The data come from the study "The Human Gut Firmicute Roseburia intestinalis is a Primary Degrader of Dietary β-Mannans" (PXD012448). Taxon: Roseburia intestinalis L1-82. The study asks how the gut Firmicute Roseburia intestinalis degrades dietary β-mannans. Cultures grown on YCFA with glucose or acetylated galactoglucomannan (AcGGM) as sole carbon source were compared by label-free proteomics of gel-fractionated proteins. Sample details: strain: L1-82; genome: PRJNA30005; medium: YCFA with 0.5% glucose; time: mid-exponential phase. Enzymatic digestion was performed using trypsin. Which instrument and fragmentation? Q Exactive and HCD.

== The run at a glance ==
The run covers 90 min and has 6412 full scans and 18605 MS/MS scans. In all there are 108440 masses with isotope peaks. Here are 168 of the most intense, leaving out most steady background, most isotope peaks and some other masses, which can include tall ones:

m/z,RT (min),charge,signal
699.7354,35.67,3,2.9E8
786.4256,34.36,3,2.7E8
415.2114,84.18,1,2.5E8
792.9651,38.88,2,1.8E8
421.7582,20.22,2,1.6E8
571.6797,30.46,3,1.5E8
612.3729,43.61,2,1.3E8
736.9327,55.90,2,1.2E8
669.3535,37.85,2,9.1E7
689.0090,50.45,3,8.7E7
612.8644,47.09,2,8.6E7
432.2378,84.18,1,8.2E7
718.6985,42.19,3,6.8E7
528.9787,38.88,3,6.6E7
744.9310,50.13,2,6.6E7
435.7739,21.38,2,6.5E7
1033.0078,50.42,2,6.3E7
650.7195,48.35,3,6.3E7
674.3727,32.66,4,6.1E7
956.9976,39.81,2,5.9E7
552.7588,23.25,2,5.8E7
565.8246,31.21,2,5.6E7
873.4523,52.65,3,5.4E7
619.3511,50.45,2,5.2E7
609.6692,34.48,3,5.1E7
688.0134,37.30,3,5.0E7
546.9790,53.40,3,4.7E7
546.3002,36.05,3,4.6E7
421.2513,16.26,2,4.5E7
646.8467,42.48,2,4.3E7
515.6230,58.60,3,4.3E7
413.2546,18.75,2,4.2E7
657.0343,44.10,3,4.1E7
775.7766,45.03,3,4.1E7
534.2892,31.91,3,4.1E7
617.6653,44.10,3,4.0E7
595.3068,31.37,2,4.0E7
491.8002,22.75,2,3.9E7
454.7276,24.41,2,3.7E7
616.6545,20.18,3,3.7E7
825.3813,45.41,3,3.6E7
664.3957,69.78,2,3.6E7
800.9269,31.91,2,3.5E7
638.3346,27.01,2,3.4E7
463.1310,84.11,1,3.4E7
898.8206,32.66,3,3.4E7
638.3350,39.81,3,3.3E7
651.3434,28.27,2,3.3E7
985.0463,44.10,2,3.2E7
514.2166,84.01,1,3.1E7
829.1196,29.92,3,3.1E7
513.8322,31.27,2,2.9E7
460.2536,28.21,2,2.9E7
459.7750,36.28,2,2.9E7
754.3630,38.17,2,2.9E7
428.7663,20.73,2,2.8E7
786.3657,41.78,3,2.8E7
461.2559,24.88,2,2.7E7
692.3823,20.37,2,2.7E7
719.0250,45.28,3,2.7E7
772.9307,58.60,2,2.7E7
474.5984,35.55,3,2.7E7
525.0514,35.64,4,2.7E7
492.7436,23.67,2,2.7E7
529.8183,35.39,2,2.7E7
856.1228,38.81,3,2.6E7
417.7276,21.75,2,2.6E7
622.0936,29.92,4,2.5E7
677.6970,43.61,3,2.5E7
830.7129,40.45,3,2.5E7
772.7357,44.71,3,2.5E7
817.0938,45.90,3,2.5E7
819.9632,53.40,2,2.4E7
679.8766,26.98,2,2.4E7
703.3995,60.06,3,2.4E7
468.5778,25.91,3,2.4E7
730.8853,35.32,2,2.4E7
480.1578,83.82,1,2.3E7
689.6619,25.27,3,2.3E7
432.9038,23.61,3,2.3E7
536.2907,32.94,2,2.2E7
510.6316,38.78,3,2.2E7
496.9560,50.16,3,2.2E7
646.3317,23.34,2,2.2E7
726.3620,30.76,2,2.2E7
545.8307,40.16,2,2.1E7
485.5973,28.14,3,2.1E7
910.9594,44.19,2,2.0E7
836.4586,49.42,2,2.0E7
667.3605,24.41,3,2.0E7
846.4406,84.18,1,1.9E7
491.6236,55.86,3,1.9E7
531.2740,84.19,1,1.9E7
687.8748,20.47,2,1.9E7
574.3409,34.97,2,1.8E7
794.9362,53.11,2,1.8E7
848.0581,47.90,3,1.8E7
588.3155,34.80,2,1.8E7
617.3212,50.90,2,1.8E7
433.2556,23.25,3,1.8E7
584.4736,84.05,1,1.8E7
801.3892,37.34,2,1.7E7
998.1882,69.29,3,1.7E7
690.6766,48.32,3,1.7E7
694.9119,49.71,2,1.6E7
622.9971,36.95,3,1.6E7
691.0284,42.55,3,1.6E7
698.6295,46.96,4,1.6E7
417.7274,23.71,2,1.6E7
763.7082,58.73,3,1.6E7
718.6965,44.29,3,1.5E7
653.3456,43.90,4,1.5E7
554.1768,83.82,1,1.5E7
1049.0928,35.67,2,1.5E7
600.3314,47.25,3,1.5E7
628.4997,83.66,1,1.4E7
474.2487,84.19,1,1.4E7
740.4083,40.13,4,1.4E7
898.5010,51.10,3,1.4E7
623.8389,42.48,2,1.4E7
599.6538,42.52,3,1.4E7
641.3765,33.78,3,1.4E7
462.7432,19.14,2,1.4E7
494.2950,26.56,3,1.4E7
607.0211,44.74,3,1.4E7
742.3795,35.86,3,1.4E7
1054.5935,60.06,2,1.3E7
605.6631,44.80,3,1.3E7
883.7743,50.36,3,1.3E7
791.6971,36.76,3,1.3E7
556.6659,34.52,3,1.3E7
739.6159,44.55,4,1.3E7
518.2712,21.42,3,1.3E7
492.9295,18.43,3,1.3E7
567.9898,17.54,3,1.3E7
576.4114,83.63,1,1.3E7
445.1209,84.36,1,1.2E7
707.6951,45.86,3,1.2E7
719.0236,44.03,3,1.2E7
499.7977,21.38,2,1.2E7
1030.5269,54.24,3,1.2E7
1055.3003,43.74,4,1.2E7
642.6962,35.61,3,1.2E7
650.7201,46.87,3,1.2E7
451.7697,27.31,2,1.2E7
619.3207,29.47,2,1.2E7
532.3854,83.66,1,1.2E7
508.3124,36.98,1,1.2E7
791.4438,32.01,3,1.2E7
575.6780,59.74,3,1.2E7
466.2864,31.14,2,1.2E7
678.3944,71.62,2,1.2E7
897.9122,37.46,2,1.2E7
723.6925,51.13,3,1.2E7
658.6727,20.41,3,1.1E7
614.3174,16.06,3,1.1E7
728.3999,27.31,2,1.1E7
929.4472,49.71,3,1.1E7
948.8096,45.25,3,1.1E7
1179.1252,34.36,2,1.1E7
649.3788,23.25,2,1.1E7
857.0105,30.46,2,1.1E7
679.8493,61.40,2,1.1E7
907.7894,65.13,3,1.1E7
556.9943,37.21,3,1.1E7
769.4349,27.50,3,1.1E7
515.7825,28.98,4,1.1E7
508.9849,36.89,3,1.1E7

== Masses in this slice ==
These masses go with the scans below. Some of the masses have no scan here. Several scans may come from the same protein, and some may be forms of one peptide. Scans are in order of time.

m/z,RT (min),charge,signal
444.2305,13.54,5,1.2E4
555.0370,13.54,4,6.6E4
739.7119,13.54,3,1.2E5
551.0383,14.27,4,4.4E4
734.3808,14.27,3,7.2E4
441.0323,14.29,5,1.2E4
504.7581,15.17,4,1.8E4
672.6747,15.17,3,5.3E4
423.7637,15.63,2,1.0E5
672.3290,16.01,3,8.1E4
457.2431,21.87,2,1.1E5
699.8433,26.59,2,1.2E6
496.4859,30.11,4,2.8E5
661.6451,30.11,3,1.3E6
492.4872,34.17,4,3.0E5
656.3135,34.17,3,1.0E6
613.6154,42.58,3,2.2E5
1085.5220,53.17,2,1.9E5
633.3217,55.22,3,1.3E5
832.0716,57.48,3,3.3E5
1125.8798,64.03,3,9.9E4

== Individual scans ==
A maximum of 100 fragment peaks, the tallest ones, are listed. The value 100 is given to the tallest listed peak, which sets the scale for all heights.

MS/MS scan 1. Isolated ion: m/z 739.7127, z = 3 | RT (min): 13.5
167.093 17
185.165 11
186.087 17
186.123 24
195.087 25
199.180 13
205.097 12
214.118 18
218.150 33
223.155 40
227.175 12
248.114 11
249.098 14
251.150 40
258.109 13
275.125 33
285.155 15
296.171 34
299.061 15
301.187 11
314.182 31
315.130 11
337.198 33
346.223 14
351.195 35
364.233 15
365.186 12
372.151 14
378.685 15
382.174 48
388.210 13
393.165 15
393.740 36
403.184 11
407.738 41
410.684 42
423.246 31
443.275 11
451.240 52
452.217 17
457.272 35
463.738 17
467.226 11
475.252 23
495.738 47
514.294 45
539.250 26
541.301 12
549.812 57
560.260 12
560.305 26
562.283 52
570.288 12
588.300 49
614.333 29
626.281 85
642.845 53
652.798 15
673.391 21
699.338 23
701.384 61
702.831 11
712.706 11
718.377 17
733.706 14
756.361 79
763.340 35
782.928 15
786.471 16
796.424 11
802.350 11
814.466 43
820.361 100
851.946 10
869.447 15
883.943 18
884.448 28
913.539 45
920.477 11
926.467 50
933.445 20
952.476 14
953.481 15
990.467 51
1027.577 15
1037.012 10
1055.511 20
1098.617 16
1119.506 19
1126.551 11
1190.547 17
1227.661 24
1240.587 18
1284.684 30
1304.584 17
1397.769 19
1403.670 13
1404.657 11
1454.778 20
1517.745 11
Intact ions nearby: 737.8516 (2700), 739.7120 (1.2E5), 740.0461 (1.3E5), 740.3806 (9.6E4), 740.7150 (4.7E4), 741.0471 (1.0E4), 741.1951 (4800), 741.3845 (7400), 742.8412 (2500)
Putative peptide: GKQHHIIVNAEGIGHSSSM(+15.99)AK (99%)
Matched peaks: 820.36 [y8] | 626.28 [y6] | 756.36 [y8-64] | 701.38 [b6] | 549.81 [b10^2] | 642.85 [b12^2] | 562.28 [y6-64] | 451.24 [b4] | 990.47 [y10] | 926.47 [y10-64] | 588.30 [b5] | 382.17 [y7^2] | 495.74 [y10^2] | 514.29 [b9^2] | 913.54 [b8] | 814.47 [b7] | 410.68 [y8^2] | 407.74 [b7^2] | 223.16 [int. HI-28] | 251.15 [int. HI] | 457.27 [b8^2] | 763.34 [y7] | 351.20 [b6^2] | 296.17 [b3-18] | 218.15 [y2] | 275.13 [int. HH] | 314.18 [b3] | 423.25 [a4] | 1284.68 [b12] | 614.33 [b11^2] | 884.45 [y17^2 13C] | 539.25 [y5] | 560.31 [a5] | 195.09 [int. GH] | 1227.66 [b11] | 186.12 [b2] | 475.25 [y5-64] | 699.34 [y7-64] | 673.39 [a6] | 1454.78 [b14] | 1055.51 [y11-64] | 933.45 [y9] | 1397.77 [b13] | 1119.51 [y11] | 883.94 [y17^2] | 214.12 [int. VN] | 1240.59 [y13-64] | 186.09 [int. NA] | 452.22 [y4] | 1304.58 [y13] | 1190.55 [y12] | 463.74 [y10-64^2] | 718.38 [prec-64^3] | 167.09 [int. GH-28] | 1098.62 [b10] | 786.47 [a7] | 869.45 [y9-64] | 285.16 [int. VNA] | 1027.58 [b9] | 364.23 [int. HII] | 652.80 [y13^2] | 378.69 [y8-64^2] | 733.71 [prec-18^3] | 952.48 [y18^2] | 372.15 [int. NAEG] | 388.21 [int. HHI] | 1403.67 [y14] | 258.11 [int. AEG] | 199.18 [int. II-28] | 570.29 [b5-18] | 541.30 [b10-17^2] | 227.18 [int. II] | 365.19 [y3] | 560.26 [y11^2] | 315.13 [int. NAE] | 802.35 [y8-18] | 467.23 [y9^2] | 920.48 [y18-64^2] | 301.19 [y3-64] | 796.42 [b15^2] | 403.18 [int. QHH] | 1126.55 [y12-64] | 851.95 [y17-64^2]

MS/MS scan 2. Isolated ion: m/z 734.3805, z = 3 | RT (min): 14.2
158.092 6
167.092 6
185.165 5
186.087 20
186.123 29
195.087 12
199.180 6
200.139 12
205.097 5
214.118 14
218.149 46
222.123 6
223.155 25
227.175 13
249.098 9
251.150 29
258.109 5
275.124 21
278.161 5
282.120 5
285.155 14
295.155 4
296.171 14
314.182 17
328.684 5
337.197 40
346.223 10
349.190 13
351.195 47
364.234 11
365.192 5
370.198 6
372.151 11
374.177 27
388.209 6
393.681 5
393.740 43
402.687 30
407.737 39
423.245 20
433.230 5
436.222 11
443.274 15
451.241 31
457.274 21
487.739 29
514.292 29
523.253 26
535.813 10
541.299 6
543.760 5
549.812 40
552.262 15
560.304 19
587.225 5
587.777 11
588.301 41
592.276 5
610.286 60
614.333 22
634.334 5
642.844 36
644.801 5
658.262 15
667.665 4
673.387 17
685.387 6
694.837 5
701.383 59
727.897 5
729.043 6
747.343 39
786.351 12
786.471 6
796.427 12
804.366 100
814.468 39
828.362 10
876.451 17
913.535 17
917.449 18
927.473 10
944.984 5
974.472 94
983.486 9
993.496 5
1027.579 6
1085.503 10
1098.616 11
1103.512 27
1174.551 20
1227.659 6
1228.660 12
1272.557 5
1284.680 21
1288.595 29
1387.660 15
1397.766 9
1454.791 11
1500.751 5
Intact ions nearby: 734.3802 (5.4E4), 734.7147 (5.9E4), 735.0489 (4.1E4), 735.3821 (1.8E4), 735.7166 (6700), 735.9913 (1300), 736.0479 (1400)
Against scan 1, this peptide measures about 16.00 Da lighter. The peaks in common include that scan's b11, b11^2, b12, b12^2, b13, b14, b15^2 and y2. Shifted by that mass: that scan's y3 to 349.19, y4 to 436.22, y5 to 523.25, y6 to 610.29, y7 to 747.34.
Putative peptide: GKQHHIIVNAEGIGHSSSMAK (99%)
Matched peaks: 804.37 [y8] | 974.47 [y10] | 610.29 [y6] | 701.38 [b6] | 351.20 [b6^2] | 218.15 [y2] | 588.30 [b5] | 549.81 [b10^2] | 814.47 [b7] | 747.34 [y7] | 407.74 [b7^2] | 642.84 [b12^2] | 451.24 [b4] | 402.69 [y8^2] | 487.74 [y10^2] | 251.15 [int. HI] | 1288.60 [y13] | 186.12 [b2] | 514.29 [b9^2] | 1103.51 [y11] | 374.18 [y7^2] | 523.25 [y5] | 223.16 [int. HI-28] | 614.33 [b11^2] | 1284.68 [b12] | 275.12 [int. HH] | 457.27 [b8^2] | 186.09 [int. NA] | 1174.55 [y12] | 423.25 [a4] | 560.30 [a5] | 917.45 [y9] | 913.54 [b8] | 673.39 [a6] | 314.18 [b3] | 552.26 [y11^2] | 1387.66 [y14] | 285.16 [int. VNA] | 214.12 [int. VN] | 296.17 [b3-18] | 349.19 [y3] | 227.18 [int. II] | 195.09 [int. GH] | 200.14 [y2-18] | 786.35 [y8-18] | 796.43 [b15^2] | 1098.62 [b10] | 1454.79 [b14] | 364.23 [int. HII] | 587.78 [y12^2] | 436.22 [y4] | 372.15 [int. NAEG] | 1085.50 [y11-18] | 983.49 [b19-18^2] | 1397.77 [b13] | 1227.66 [b11] | 786.47 [a7] | 1027.58 [b9] | 541.30 [b10-17^2] | 167.09 [int. GH-28] | 158.09 [int. NA-28] | 388.21 [int. HHI] | 199.18 [int. II-28] | 258.11 [int. AEG] | 634.33 [b12-17^2] | 282.12 [int. GHS] | 1500.75 [y15] | 393.68 [y8-18^2] | 592.28 [y6-18] | 365.19 [int. GIGH] | 644.80 [y13^2] | 433.23 [b4-18] | 727.90 [b14^2]

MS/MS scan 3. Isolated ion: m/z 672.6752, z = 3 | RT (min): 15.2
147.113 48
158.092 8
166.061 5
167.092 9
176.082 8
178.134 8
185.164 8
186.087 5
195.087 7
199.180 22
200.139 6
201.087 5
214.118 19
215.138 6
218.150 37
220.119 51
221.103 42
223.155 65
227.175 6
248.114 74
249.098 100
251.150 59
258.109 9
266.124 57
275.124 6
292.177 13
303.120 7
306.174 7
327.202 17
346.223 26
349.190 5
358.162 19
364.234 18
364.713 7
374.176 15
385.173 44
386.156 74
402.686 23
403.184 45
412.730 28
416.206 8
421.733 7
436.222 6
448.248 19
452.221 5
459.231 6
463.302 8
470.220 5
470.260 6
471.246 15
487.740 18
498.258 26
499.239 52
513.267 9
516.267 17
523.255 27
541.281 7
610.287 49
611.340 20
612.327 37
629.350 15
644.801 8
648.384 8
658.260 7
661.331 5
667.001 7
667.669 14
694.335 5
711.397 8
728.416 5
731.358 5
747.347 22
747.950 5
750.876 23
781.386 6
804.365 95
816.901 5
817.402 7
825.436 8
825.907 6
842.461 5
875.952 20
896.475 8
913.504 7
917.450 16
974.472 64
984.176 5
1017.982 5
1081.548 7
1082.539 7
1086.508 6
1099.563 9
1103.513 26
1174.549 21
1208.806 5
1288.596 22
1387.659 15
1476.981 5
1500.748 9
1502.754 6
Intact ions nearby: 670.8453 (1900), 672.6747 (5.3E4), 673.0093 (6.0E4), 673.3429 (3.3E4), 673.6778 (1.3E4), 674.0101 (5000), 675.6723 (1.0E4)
Relative to scan 2, this peptide measures about 185.12 Da lighter. Recurring here: that scan's y10, y10^2, y11, y12, y13, y13^2, y14 and y15. Shifted by that mass: scan 2's b4 to 266.12 (b2 here), b5 to 403.18 (b3 here), b6 to 516.27 (b4 here), b7 to 629.35 (b5 here), b8 to 728.42 (b6 here).
Putative peptide: QHHIIVNAEGIGHSSSMAK (99%)
Matched peaks: 249.10 [b2-17] | 804.37 [y8] | 386.16 [b3-17] | 248.11 [b2-18] | 223.16 [int. HI-28] | 974.47 [y10] | 251.15 [int. HI] | 266.12 [b2] | 499.24 [b4-17] | 610.29 [y6] | 147.11 [y1] | 403.18 [b3] | 385.17 [b3-18] | 218.15 [y2] | 612.33 [b5-17] | 412.73 [b7-18^2] | 523.26 [y5] | 1103.51 [y11] | 498.26 [b4-18] | 750.88 [y15^2] | 402.69 [y8^2] | 199.18 [int. II-28] | 747.35 [y7] | 1288.60 [y13] | 1174.55 [y12] | 875.95 [y17^2] | 611.34 [b5-18] | 448.25 [b8-18^2] | 214.12 [int. VN] | 487.74 [y10^2] | 364.23 [int. HII] | 327.20 [int. IVN] | 516.27 [b4] | 917.45 [y9] | 374.18 [y7^2] | 1387.66 [y14] | 629.35 [b5] | 1099.56 [b10] | 167.09 [int. GH-28] | 1500.75 [y15] | 258.11 [int. AEG] | 896.48 [b8-17] | 825.44 [b7-17] | 644.80 [y13^2] | 463.30 [int. HIIV] | 158.09 [int. NA-28] | 711.40 [b6-17] | 306.17 [b5-18^2] | 913.50 [b8] | 1082.54 [b10-17] | 667.00 [prec-17^3] | 195.09 [int. GH] | 541.28 [b10-18^2] | 421.73 [b7^2] | 364.71 [b6^2] | 1081.55 [b10-18] | 227.18 [int. II] | 275.12 [int. HH] | 459.23 [y9^2] | 200.14 [y2-18] | 825.91 [b16-17^2] | 436.22 [y4] | 728.42 [b6] | 349.19 [y3] | 842.46 [b7] | 694.34 [y14^2] | 186.09 [int. NA] | 201.09 [int. AE]

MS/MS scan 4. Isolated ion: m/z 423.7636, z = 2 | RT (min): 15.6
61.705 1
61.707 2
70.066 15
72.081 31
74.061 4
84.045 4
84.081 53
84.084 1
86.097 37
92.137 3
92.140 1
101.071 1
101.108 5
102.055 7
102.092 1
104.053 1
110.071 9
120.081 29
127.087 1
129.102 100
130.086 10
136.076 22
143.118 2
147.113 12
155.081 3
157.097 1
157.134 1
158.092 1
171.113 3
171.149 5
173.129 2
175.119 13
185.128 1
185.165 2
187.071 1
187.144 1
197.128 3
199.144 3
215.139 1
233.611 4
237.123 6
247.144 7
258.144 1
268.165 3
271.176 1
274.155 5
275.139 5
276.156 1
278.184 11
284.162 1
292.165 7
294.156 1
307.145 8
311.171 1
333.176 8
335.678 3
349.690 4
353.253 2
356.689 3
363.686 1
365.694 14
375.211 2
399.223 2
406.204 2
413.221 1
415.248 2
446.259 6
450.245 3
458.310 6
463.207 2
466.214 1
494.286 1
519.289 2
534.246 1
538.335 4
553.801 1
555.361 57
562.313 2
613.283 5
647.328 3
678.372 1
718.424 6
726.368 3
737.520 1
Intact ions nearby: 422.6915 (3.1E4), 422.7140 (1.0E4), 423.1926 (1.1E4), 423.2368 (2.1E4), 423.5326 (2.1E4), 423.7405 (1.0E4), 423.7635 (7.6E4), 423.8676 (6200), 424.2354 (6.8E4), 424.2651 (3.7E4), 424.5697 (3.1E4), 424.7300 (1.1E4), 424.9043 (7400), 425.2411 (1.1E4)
Putative peptide: KYPGIIR (98%)
Matched peaks: 555.36 [y5] | 84.08 [immonium K-17] | 86.10 [immonium L/I] | 136.08 [immonium Y] | 70.07 [immonium P] | 175.12 [y1] | 278.18 [y5^2] | 292.17 [b2] | 458.31 [y4] | 718.42 [y6] | 101.11 [a1] | 274.16 [b2-18] | 275.14 [b2-17] | 538.34 [y5-17] | 268.17 [int. PGI] | 415.25 [prec-17^2] | 271.18 [y2-17] | 158.09 [y1-17]

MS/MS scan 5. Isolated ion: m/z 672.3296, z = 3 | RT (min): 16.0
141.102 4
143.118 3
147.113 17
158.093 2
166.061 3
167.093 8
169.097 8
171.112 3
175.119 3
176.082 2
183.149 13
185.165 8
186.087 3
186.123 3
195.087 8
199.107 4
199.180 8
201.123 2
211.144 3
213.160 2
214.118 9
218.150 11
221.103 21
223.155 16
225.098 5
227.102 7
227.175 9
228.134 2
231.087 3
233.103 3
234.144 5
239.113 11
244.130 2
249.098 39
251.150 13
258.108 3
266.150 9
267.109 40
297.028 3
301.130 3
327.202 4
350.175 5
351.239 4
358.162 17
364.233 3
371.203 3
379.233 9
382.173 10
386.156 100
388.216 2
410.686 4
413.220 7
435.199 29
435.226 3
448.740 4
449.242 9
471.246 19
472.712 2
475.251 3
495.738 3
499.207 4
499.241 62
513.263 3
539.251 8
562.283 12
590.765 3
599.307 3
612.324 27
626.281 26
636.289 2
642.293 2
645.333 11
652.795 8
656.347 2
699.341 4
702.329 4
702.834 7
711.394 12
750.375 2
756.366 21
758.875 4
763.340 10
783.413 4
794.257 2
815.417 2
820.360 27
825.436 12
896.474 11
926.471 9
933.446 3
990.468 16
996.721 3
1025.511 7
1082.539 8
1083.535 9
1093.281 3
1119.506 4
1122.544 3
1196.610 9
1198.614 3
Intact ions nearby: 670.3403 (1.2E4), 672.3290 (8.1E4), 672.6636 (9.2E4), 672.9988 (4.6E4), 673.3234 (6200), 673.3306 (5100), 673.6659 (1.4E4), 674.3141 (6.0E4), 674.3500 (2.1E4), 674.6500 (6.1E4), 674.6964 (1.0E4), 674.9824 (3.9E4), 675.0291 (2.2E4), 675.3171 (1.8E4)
Compared with scan 1, the neutral mass is about 202.15 Da lighter. Recurring here: scan 1's y7^2, y8, y8^2, y9, y10, y10^2, y11 and y13^2. Shifted by that mass: that scan's b4 to 249.10 (b2 here), b5 to 386.16 (b3 here), b6 to 499.24 (b4 here), b7 to 612.32 (b5 here), b8 to 711.39 (b6 here).
Putative peptide: (-17.03)-QHHIIVNAEGIGHSSSM(+15.99)AK (99%)
Matched peaks: 386.16 [b3] | 499.24 [b4] | 249.10 [b2] | 820.36 [y8] | 612.32 [b5] | 626.28 [y6] | 221.10 [a2] | 756.37 [y8-64] | 471.25 [a4] | 147.11 [y1] | 358.16 [a3] | 990.47 [y10] | 223.16 [int. HI-28] | 251.15 [int. HI] | 562.28 [y6-64] | 825.44 [b7] | 711.39 [b6] | 218.15 [y2] | 896.47 [b8] | 763.34 [y7] | 382.17 [y7^2] | 1083.54 [b10 13C] | 214.12 [int. VN] | 227.18 [int. II] | 926.47 [y10-64] | 199.18 [int. II-28] | 1082.54 [b10] | 167.09 [int. GH-28] | 185.17 [int. IV-28] | 539.25 [y5] | 195.09 [int. GH] | 652.80 [y13^2] | 1025.51 [b9] | 413.22 [b7^2] | 350.18 [y7-64^2] | 225.10 [int. HS] | 783.41 [y16-64^2] | 327.20 [int. IVN] | 702.33 [y14^2] | 410.69 [y8^2] | 758.88 [y15^2] | 1119.51 [y11] | 448.74 [b8^2] | 699.34 [y7-64] | 186.09 [int. NA] | 475.25 [y5-64] | 495.74 [y10^2] | 143.12 [int. GI-28] | 171.11 [int. GI] | 364.23 [int. HII] | 231.09 [b2-18] | 258.11 [int. AEG] | 186.12 [int. VN-28] | 933.45 [y9] | 513.26 [b9^2] | 228.13 [int. GIG] | 815.42 [y16^2] | 201.12 [y2-17] | 213.16 [int. IV] | 388.22 [y4-64] | 158.09 [int. NA-28]

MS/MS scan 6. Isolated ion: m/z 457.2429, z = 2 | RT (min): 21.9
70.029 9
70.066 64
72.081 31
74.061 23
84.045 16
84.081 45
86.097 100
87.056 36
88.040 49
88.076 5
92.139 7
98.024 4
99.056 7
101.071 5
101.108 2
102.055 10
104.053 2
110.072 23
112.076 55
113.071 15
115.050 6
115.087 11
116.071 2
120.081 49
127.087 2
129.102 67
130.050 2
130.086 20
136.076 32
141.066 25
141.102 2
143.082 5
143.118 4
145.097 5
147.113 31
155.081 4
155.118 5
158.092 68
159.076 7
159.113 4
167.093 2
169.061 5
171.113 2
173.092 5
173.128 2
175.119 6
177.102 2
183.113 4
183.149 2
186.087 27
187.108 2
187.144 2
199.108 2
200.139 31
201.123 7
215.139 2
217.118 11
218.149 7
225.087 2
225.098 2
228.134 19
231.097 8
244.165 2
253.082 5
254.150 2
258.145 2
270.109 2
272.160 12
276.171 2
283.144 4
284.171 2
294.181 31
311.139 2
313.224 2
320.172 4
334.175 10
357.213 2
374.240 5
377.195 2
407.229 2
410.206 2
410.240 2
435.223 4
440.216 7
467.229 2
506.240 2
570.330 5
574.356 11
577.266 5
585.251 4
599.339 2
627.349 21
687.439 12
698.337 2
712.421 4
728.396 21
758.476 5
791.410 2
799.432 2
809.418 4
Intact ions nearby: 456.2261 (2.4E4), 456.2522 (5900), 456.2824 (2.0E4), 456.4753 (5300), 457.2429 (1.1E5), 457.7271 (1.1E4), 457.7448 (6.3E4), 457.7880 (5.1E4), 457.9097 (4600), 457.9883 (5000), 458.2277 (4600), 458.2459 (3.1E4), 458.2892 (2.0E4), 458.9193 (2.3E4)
Putative peptide: NATGLYFK (99%)
Matched peaks: 86.10 [immonium L/I] | 158.09 [a2] | 129.10 [y1-18] | 120.08 [immonium F] | 84.08 [immonium K-17] | 87.06 [a1] | 136.08 [immonium Y] | 147.11 [y1] | 294.18 [y2] | 186.09 [b2] | 74.06 [immonium T] | 627.35 [y5] | 728.40 [y6] | 130.09 [y1-17] | 272.16 [int. TGL] | 334.18 [int. GLY] | 440.22 [b5-17] | 169.06 [b2-17] | 570.33 [y4] | 435.22 [int. TGLY] | 799.43 [y7] | 254.15 [int. TGL-18] | 101.11 [immonium K] | 276.17 [y2-18] | 270.11 [b3-17]

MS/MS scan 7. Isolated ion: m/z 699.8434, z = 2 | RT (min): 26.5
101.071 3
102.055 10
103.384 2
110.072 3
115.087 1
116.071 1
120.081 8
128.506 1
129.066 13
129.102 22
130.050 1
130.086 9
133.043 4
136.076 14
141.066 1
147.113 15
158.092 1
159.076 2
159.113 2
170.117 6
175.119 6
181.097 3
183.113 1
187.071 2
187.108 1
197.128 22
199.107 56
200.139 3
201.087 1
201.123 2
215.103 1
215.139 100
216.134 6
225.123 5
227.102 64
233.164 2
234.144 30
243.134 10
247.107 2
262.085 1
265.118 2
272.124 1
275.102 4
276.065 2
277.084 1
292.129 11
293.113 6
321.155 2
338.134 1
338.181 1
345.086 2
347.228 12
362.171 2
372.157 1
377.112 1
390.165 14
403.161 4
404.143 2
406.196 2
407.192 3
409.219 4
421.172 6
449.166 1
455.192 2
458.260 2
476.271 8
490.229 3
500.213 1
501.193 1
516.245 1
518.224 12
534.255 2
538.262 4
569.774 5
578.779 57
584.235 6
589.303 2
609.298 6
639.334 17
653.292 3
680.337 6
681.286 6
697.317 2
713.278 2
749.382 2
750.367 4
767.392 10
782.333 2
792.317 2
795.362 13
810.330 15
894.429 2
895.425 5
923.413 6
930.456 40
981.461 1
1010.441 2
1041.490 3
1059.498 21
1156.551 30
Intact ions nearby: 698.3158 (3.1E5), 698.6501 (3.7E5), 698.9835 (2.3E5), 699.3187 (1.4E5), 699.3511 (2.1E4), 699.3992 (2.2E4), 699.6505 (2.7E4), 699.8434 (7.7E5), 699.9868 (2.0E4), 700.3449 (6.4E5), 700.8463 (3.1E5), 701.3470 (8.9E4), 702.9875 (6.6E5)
Putative peptide: EIPEYQYEISK (99%)
Matched peaks: 215.14 [a2] | 227.10 [int. PE] | 578.78 [y9^2] | 199.11 [int. PE-28] | 930.46 [y7] | 234.14 [y2] | 1156.55 [y9] | 129.10 [y1-18] | 1059.50 [y8] | 639.33 [y5] | 147.11 [y1] | 810.33 [int. PEYQYE] | 390.17 [int. PEY] | 136.08 [immonium Y] | 518.22 [int. PEYQ] | 347.23 [y3] | 292.13 [int. YQ] | 767.39 [y6] | 243.13 [b2] | 102.06 [a1] | 130.09 [y1-17] | 476.27 [y4] | 216.13 [y2-18] | 681.29 [int. PEYQY] | 421.17 [int. EYQ] | 293.11 [int. EY] | 584.24 [int. EYQY] | 923.41 [b7] | 569.77 [y9-18^2] | 225.12 [b2-18] | 750.37 [y6-17] | 403.16 [int. EYQ-18] | 275.10 [int. EY-18] | 1041.49 [y8-18] | 101.07 [immonium Q] | 406.20 [int. YEI] | 749.38 [y6-18] | 455.19 [int. YQY] | 265.12 [int. EY-28] | 534.26 [int. QYEI] | 458.26 [y4-18] | 201.12 [int. IS] | 372.16 [int. PEY-18] | 183.11 [int. IS-18]
Further peaks fit a co-eluting peptide: AKEM(+15.99)IFTC(+57.02)DSVDAAEAYR, charge 3, m/z 698.32; its peaks: 175.12 [y1] | 200.14 [b2] | 338.18 [y2] | 409.22 [y3] | 538.26 [y4] | 589.30 [b5] | 609.30 [y5] | 680.34 [y6] | 795.36 [y7] | 894.43 [y8] | 981.46 [y9]

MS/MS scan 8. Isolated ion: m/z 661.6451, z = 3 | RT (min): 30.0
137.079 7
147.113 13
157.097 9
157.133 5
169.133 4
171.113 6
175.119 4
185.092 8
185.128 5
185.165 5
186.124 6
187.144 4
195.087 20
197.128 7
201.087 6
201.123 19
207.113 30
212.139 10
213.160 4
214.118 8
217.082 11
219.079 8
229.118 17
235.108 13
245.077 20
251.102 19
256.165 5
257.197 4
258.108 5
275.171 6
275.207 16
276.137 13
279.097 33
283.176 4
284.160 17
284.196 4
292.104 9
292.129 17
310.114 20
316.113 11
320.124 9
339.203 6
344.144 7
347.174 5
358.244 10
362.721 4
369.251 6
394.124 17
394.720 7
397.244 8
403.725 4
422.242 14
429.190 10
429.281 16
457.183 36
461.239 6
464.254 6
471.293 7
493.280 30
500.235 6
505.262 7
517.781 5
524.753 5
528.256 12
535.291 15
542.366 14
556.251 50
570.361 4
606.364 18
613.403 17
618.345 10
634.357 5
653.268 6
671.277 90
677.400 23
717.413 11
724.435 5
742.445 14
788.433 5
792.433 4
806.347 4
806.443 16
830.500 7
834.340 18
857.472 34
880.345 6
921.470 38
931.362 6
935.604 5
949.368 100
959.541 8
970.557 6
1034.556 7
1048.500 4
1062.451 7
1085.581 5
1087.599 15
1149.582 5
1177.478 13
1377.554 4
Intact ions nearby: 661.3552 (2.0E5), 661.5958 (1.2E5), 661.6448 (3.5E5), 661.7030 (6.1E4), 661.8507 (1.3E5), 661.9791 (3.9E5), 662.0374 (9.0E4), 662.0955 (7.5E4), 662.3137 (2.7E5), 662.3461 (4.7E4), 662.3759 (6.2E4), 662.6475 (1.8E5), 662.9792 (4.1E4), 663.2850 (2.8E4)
Putative peptide: HGDFVDYDIDEALAM(+15.99)KK (99%)
Matched peaks: 949.37 [b8] | 671.28 [b6] | 556.25 [b5] | 921.47 [y8] | 457.18 [b4] | 857.47 [y8-64] | 279.10 [int. DY] | 493.28 [y4] | 677.40 [y6] | 310.11 [b3] | 245.08 [int. DE] | 195.09 [b2] | 251.10 [int. DY-28] | 201.12 [int. DI-28] | 606.36 [y5] | 834.34 [b7] | 394.12 [int. DYD] | 613.40 [y6-64] | 229.12 [int. DI] | 275.21 [y2] | 806.44 [y7] | 429.28 [y4-64] | 542.37 [y5-64] | 742.45 [y7-64] | 422.24 [y3] | 276.14 [int. M(+15.99)K] | 147.11 [y1] | 1177.48 [b10] | 528.26 [a5] | 316.11 [int. DEA] | 217.08 [int. DE-28] | 429.19 [a4] | 358.24 [y3-64] | 320.12 [int. GDF] | 292.10 [b3-18] | 219.08 [int. AM(+15.99)] | 394.72 [y7-18^2] | 344.14 [int. DID] | 1034.56 [y9] | 1062.45 [b9] | 461.24 [y8^2] | 970.56 [y9-64] | 653.27 [b6-18] | 931.36 [b8-18] | 201.09 [int. EA] | 339.20 [y6^2] | 185.13 [int. AL] | 347.17 [int. AM(+15.99)K] | 1149.58 [y10] | 256.17 [int. ALA] | 1085.58 [y10-64] | 788.43 [y7-18] | 157.13 [int. AL-28] | 517.78 [y9^2] | 806.35 [a7] | 1377.55 [b12] | 403.73 [y7^2] | 257.20 [y2-18]
Further peaks fit a co-eluting peptide: AYGAEIVLTEGAK, charge 2, m/z 661.36; its peaks: 235.11 [b2] | 275.17 [y3] | 292.13 [b3] | 505.26 [y5] | 618.35 [y6] | 717.41 [y7] | 830.50 [y8] | 959.54 [y9] | 1087.60 [y11]

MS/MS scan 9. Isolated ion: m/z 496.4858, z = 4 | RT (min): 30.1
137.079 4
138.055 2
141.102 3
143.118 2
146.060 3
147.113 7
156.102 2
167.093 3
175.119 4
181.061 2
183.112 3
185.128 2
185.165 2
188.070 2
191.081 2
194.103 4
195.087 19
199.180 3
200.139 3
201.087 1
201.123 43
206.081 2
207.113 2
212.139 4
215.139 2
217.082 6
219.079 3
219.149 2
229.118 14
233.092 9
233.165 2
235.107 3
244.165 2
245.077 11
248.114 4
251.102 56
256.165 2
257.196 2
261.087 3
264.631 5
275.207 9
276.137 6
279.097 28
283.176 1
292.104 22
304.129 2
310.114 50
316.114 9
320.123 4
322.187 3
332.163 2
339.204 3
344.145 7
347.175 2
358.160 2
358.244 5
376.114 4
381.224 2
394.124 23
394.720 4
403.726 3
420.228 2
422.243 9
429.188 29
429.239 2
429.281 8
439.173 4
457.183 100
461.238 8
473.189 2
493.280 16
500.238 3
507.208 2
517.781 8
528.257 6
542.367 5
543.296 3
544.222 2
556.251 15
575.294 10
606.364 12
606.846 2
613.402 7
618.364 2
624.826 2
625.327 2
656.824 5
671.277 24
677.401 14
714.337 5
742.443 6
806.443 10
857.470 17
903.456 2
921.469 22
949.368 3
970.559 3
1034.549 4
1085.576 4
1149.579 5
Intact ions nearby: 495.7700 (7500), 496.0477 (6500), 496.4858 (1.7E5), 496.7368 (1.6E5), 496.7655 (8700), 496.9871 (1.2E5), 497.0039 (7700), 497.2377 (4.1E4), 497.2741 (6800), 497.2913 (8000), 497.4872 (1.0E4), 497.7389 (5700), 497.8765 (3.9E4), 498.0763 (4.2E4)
The same neutral mass as scan 8, at another charge and at about the same time. The peaks in common include that scan's y6^2, y7, y7^2, y8, y8^2, y9, y9^2 and y10.
Putative peptide: HGDFVDYDIDEALAM(+15.99)KK (99%)
Matched peaks: 457.18 [b4] | 251.10 [int. DY-28] | 310.11 [b3] | 201.12 [int. DI-28] | 429.19 [a4] | 279.10 [int. DY] | 671.28 [b6] | 394.12 [int. DYD] | 292.10 [b3-18] | 921.47 [y8] | 195.09 [b2] | 857.47 [y8-64] | 493.28 [y4] | 556.25 [b5] | 229.12 [int. DI] | 677.40 [y6] | 606.36 [y5] | 245.08 [int. DE] | 575.29 [y10^2] | 806.44 [y7] | 316.11 [int. DEA] | 275.21 [y2] | 422.24 [y3] | 517.78 [y9^2] | 461.24 [y8^2] | 429.28 [y4-64] | 613.40 [y6-64] | 147.11 [y1] | 344.15 [int. DID] | 528.26 [a5] | 217.08 [int. DE-28] | 742.44 [y7-64] | 276.14 [int. M(+15.99)K] | 358.24 [y3-64] | 542.37 [y5-64] | 714.34 [y12^2] | 656.82 [y11^2] | 1149.58 [y10] | 1034.55 [y9] | 394.72 [y7-18^2] | 1085.58 [y10-64] | 439.17 [b4-18] | 320.12 [int. GDF] | 970.56 [y9-64] | 403.73 [y7^2] | 543.30 [y10-64^2] | 167.09 [a2] | 219.08 [int. AM(+15.99)] | 949.37 [b8] | 339.20 [y6^2] | 347.18 [int. AM(+15.99)K] | 185.13 [int. AL] | 507.21 [int. DYDI] | 256.17 [int. ALA] | 903.46 [y8-18] | 358.16 [int. IDE] | 257.20 [y2-18] | 625.33 [y11-64^2 13C] | 624.83 [y11-64^2] | 429.24 [y8-64^2] | 332.16 [int. LAM(+15.99)] | 473.19 [int. DIDE] | 201.09 [int. EA]

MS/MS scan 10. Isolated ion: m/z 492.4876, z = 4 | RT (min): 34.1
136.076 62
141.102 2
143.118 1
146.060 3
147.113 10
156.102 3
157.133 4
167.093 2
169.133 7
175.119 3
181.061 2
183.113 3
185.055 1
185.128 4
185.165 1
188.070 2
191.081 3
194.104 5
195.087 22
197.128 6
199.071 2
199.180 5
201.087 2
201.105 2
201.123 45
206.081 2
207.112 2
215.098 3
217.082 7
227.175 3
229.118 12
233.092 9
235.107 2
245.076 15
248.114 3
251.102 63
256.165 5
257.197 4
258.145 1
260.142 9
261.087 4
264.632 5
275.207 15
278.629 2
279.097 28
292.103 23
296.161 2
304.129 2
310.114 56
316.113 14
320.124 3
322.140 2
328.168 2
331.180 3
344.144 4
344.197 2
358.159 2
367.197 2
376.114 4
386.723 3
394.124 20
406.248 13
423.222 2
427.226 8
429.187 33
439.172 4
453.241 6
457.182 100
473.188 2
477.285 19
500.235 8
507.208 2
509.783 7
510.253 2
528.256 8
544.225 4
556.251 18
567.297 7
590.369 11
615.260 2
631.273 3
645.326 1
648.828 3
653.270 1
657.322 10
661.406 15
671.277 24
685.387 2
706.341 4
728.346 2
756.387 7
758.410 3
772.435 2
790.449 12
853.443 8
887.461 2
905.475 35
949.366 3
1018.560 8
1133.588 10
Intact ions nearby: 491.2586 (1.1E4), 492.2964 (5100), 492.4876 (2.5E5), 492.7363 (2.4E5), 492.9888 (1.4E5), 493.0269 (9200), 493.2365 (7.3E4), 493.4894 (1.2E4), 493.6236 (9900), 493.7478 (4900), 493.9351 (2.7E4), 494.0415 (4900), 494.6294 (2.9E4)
Relative to scan 8, this peptide measures about 15.99 Da lighter. The peaks in common include that scan's b2, b3, b4, b5, b6, b8, y1 and y2. Shifted by that mass: scan 8's y3 to 406.25, y4 to 477.29, y5 to 590.37, y6 to 661.41, y7 to 790.45.
Putative peptide: HGDFVDYDIDEALAMKK (99%)
Matched peaks: 457.18 [b4] | 251.10 [int. DY-28] | 136.08 [immonium Y] | 310.11 [b3] | 201.12 [int. DI-28] | 905.48 [y8] | 429.19 [a4] | 279.10 [int. DY] | 671.28 [b6] | 292.10 [b3-18] | 195.09 [b2] | 394.12 [int. DYD] | 477.29 [y4] | 556.25 [b5] | 275.21 [y2] | 245.08 [int. DE] | 661.41 [y6] | 316.11 [int. DEA] | 406.25 [y3] | 229.12 [int. DI] | 790.45 [y7] | 590.37 [y5] | 147.11 [y1] | 1133.59 [y10] | 260.14 [int. MK] | 1018.56 [y9] | 528.26 [a5] | 567.30 [y10^2] | 509.78 [y9^2] | 217.08 [int. DE-28] | 453.24 [y8^2] | 256.17 [int. ALA] | 344.14 [int. DID] | 185.13 [int. AL] | 706.34 [y12^2] | 439.17 [b4-18] | 157.13 [int. AL-28] | 257.20 [y2-18] | 386.72 [y7-18^2] | 648.83 [y11^2] | 320.12 [int. GDF] | 949.37 [b8] | 331.18 [int. AMK] | 358.16 [int. IDE] | 887.46 [y8-18] | 473.19 [int. DIDE] | 507.21 [int. DYDI] | 201.09 [int. EA] | 772.44 [y7-18] | 167.09 [a2] | 278.63 [b5^2] | 653.27 [b6-18]

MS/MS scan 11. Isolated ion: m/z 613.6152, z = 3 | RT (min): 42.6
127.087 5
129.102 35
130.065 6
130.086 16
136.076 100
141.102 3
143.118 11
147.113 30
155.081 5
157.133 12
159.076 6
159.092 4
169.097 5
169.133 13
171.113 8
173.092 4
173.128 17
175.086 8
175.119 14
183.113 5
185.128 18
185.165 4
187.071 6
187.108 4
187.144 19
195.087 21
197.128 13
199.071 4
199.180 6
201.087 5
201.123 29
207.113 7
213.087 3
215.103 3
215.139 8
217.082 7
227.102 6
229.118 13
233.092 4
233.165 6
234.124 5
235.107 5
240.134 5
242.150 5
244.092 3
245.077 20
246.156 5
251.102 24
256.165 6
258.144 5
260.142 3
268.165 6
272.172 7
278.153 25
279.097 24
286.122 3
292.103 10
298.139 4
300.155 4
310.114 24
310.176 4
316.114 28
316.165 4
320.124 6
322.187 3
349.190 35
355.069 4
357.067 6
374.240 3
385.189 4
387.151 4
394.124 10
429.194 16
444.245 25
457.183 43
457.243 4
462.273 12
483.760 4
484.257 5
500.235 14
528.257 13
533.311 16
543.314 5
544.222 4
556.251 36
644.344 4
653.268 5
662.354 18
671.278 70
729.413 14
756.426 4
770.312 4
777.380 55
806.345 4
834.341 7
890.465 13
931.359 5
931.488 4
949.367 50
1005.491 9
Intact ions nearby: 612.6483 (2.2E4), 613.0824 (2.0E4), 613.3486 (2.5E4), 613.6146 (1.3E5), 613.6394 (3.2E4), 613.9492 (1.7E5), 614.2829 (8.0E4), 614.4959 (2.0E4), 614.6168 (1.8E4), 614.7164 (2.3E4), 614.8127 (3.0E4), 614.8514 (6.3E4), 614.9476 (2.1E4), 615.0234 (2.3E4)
Against scan 10, the neutral mass is about 128.10 Da lighter. The peaks in common include scan 10's b2, b3, b4, b5, b6, b8 and y1. Moved by the same mass: that scan's y3 to 278.15 (y2 here), y4 to 349.19 (y3 here), y5 to 462.27 (y4 here), y6 to 533.31 (y5 here), y7 to 662.35 (y6 here).
Putative peptide: HGDFVDYDIDEALAMK (99%)
Matched peaks: 136.08 [immonium Y] | 671.28 [b6] | 777.38 [y7] | 949.37 [b8] | 457.18 [b4] | 556.25 [b5] | 129.10 [y1-18] | 349.19 [y3] | 147.11 [y1] | 201.12 [int. DI-28] | 316.11 [int. DEA] | 278.15 [y2] | 251.10 [int. DY-28] | 310.11 [b3] | 279.10 [int. DY] | 195.09 [b2] | 245.08 [int. DE] | 185.13 [int. AL] | 662.35 [y6] | 533.31 [y5] | 130.09 [y1-17] | 429.19 [int. IDEA] | 229.12 [int. DI] | 528.26 [a5] | 890.47 [y8] | 462.27 [y4] | 157.13 [int. AL-28] | 292.10 [b3-18] | 394.12 [int. DYD] | 1005.49 [y9] | 834.34 [b7] | 217.08 [int. DE-28] | 320.12 [int. GDF] | 256.17 [int. ALA] | 653.27 [b6-18] | 201.09 [int. EA] | 931.36 [b8-18] | 644.34 [y6-18] | 173.09 [int. EA-28] | 806.35 [a7] | 187.11 [int. VD-28] | 215.10 [int. VD] | 260.14 [y2-18]

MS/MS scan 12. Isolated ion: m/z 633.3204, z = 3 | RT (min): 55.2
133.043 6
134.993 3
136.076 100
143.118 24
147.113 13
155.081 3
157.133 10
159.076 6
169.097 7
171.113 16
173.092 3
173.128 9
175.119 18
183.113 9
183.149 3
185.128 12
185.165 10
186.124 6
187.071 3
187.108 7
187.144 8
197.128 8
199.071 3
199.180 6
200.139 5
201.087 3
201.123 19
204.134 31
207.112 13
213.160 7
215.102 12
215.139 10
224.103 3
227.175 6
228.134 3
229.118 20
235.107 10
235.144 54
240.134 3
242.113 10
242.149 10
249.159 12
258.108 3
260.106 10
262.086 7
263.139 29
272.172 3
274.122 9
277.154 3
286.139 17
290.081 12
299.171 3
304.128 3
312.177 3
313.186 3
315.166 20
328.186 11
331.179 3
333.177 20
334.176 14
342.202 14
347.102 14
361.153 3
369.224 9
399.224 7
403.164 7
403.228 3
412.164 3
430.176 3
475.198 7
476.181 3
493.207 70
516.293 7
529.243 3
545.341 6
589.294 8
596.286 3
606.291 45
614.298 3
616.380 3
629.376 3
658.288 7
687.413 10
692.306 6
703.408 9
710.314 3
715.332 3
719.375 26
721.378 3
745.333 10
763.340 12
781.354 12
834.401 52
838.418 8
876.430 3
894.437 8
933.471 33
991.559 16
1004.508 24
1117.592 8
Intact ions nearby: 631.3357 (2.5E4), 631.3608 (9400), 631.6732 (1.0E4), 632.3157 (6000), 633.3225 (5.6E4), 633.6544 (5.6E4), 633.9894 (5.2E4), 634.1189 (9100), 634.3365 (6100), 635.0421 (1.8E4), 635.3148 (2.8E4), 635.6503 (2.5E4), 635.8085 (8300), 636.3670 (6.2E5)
Putative peptide: VYASTMGALAVDLLC(+57.02)EGK (99%)
Matched peaks: 136.08 [immonium Y] | 493.21 [y4] | 235.14 [a2] | 834.40 [y7] | 606.29 [y5] | 933.47 [y8] | 204.13 [y2] | 263.14 [b2] | 719.38 [y6] | 1004.51 [y9] | 143.12 [int. AV-28] | 315.17 [y3-18] | 229.12 [int. DL] | 333.18 [y3] | 201.12 [int. DL-28] | 286.14 [int. AVD] | 171.11 [int. AV] | 334.18 [b3] | 347.10 [int. C(+57.02)EG] | 342.20 [int. DLL] | 147.11 [y1] | 207.11 [int. YA-28] | 781.35 [b8] | 290.08 [int. C(+57.02)E] | 215.10 [int. VD] | 763.34 [b8-18] | 185.13 [int. AL] | 328.19 [int. VDL] | 235.11 [int. YA] | 260.11 [int. MGA] | 157.13 [int. AL-28] | 242.15 [int. GAL] | 274.12 [int. LC(+57.02)] | 894.44 [b9] | 1117.59 [y10] | 399.22 [int. LAVD] | 262.09 [int. C(+57.02)E-28] | 403.16 [int. LC(+57.02)E] | 187.11 [y2-17] | 475.20 [y4-18] | 199.18 [int. LL-28] | 159.08 [int. AS] | 227.18 [int. LL] | 186.12 [y2-18] | 133.04 [immonium C(cam)] | 692.31 [b7-18] | 710.31 [b7] | 313.19 [int. GALA] | 187.07 [int. EG] | 476.18 [y4-17] | 876.43 [b9-18] | 361.15 [int. TMGA]

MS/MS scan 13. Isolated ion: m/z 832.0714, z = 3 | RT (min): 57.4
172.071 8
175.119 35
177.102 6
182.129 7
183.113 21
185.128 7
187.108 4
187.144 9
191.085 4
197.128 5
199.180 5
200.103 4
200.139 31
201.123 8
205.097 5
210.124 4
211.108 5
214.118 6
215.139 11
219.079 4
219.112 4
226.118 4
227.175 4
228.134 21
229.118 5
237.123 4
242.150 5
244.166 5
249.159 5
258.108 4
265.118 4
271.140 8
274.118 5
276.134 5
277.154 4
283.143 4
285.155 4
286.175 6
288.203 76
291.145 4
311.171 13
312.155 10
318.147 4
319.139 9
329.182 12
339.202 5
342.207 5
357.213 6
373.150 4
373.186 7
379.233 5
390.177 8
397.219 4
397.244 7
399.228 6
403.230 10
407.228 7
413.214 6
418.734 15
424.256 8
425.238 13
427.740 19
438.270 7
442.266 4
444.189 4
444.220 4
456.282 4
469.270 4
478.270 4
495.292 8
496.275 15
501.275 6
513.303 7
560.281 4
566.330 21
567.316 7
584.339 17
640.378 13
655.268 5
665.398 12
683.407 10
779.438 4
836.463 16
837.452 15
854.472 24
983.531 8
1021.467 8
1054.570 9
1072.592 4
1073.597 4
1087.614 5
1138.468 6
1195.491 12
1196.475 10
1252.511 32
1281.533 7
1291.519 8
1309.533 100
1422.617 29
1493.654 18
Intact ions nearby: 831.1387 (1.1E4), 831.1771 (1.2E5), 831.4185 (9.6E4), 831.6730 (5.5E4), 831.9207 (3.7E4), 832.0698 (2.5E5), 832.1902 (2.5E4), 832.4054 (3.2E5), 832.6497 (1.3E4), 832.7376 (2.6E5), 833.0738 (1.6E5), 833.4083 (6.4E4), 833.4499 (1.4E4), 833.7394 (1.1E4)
Putative peptide: not identified

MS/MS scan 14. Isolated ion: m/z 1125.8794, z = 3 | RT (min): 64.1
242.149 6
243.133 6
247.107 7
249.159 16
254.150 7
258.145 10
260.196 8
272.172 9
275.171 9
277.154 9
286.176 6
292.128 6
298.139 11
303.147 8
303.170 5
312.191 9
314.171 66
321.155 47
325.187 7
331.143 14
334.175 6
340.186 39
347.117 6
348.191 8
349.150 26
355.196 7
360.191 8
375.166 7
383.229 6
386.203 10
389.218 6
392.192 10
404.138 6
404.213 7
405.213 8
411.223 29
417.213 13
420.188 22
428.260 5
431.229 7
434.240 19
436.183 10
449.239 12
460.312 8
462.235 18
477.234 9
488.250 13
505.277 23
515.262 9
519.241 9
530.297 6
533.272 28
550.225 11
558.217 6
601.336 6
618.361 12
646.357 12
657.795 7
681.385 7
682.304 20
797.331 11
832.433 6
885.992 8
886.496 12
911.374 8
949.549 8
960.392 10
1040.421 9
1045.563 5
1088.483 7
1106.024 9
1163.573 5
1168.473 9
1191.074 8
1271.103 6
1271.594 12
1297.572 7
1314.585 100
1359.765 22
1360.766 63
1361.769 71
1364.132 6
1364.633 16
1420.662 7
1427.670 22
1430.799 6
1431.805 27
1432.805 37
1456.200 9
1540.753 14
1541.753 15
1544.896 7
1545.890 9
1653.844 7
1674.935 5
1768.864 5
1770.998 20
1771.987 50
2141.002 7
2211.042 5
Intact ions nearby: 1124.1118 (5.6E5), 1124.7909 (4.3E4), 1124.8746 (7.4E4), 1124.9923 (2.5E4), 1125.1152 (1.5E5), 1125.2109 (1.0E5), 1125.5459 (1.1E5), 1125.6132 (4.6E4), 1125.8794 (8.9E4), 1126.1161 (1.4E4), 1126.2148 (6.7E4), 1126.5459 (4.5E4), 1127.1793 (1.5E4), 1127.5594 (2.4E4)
Putative peptide: GAGYIALWC(+57.02)GIANGAEDILLPEKYDYDEQK with an M+3 precursor (99%)
Matched peaks: 1314.59 [y10] | 321.16 [a4] | 340.19 [int. LPE] | 533.27 [b6] | 349.15 [b4] | 505.28 [a6] | 1427.67 [y11] | 682.30 [y5] | 434.24 [a5] | 462.24 [b5] | 1364.63 [y23^2 13C] | 1541.75 [y12 13C] | 1540.75 [y12] | 331.14 [b4-18] | 646.36 [b7] | 618.36 [a7] | 1271.59 [y22^2 13C] | 797.33 [y6] | 386.20 [y3-18] | 258.15 [y2-17] | 960.39 [y7] | 1456.20 [y25^2] | 275.17 [y2] | 515.26 [b6-18] | 1106.02 [y19^2] | 519.24 [y4] | 405.21 [int. AGYI] | 1191.07 [y21^2] | 348.19 [int. YIA] | 657.80 [y10^2] | 1088.48 [y8] | 1653.84 [y13] | 355.20 [int. PEK] | 404.21 [y3] | 1420.66 [y24^2] | 1364.13 [y23^2] | 242.15 [int. GIA] | 334.18 [int. GYI] | 404.14 [int. WC(+57.02)G] | 1271.10 [y22^2] | 292.13 [int. AGY] | 832.43 [b8] | 1768.86 [y14] | 2211.04 [y19]

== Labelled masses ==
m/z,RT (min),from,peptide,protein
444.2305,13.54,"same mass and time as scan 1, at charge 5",GKQHHIIVNAEGIGHSSSM(+15.99)AK,pfkA
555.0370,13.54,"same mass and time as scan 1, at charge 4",GKQHHIIVNAEGIGHSSSM(+15.99)AK,pfkA
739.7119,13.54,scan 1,GKQHHIIVNAEGIGHSSSM(+15.99)AK,pfkA
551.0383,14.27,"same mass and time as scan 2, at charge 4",GKQHHIIVNAEGIGHSSSMAK,pfkA
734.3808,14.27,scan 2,GKQHHIIVNAEGIGHSSSMAK,pfkA
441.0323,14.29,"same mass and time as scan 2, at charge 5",GKQHHIIVNAEGIGHSSSMAK,pfkA
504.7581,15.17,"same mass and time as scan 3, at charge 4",QHHIIVNAEGIGHSSSMAK,pfkA
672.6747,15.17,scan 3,QHHIIVNAEGIGHSSSMAK,pfkA
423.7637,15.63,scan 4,KYPGIIR,Glycosyltransferase EpsJ (C7G748)
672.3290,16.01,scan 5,(-17.03)-QHHIIVNAEGIGHSSSM(+15.99)AK,pfkA
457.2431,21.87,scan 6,NATGLYFK,Glycosyltransferase EpsJ (C7G748)
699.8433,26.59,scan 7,EIPEYQYEISK,pfkA
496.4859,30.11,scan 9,HGDFVDYDIDEALAM(+15.99)KK,pfkA
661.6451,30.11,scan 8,HGDFVDYDIDEALAM(+15.99)KK,pfkA
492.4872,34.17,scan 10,HGDFVDYDIDEALAMKK,pfkA
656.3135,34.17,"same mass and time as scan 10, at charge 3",HGDFVDYDIDEALAMKK,pfkA
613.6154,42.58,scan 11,HGDFVDYDIDEALAMK,pfkA
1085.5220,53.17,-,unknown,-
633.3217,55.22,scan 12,VYASTMGALAVDLLC(+57.02)EGK,pfkA
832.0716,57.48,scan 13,unknown,-
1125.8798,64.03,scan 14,GAGYIALWC(+57.02)GIANGAEDILLPEKYDYDEQK with an M+3 precursor,pfkA

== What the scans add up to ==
- Scans 1, 2, 3, 5, 7, 8, 9, 10, 11, 12 and 14: 7 peptides of ATP-dependent 6-phosphofructokinase (pfkA, C7G6D2). These scans cover residues 176-205, 217-237, 267-284 and 293-320 of its 324 residues.
- Scans 4 and 6: 2 peptides of Glycosyltransferase EpsJ (epsJ_2, C7G748). These scans cover residues 54-60 and 79-86 of its 337 residues.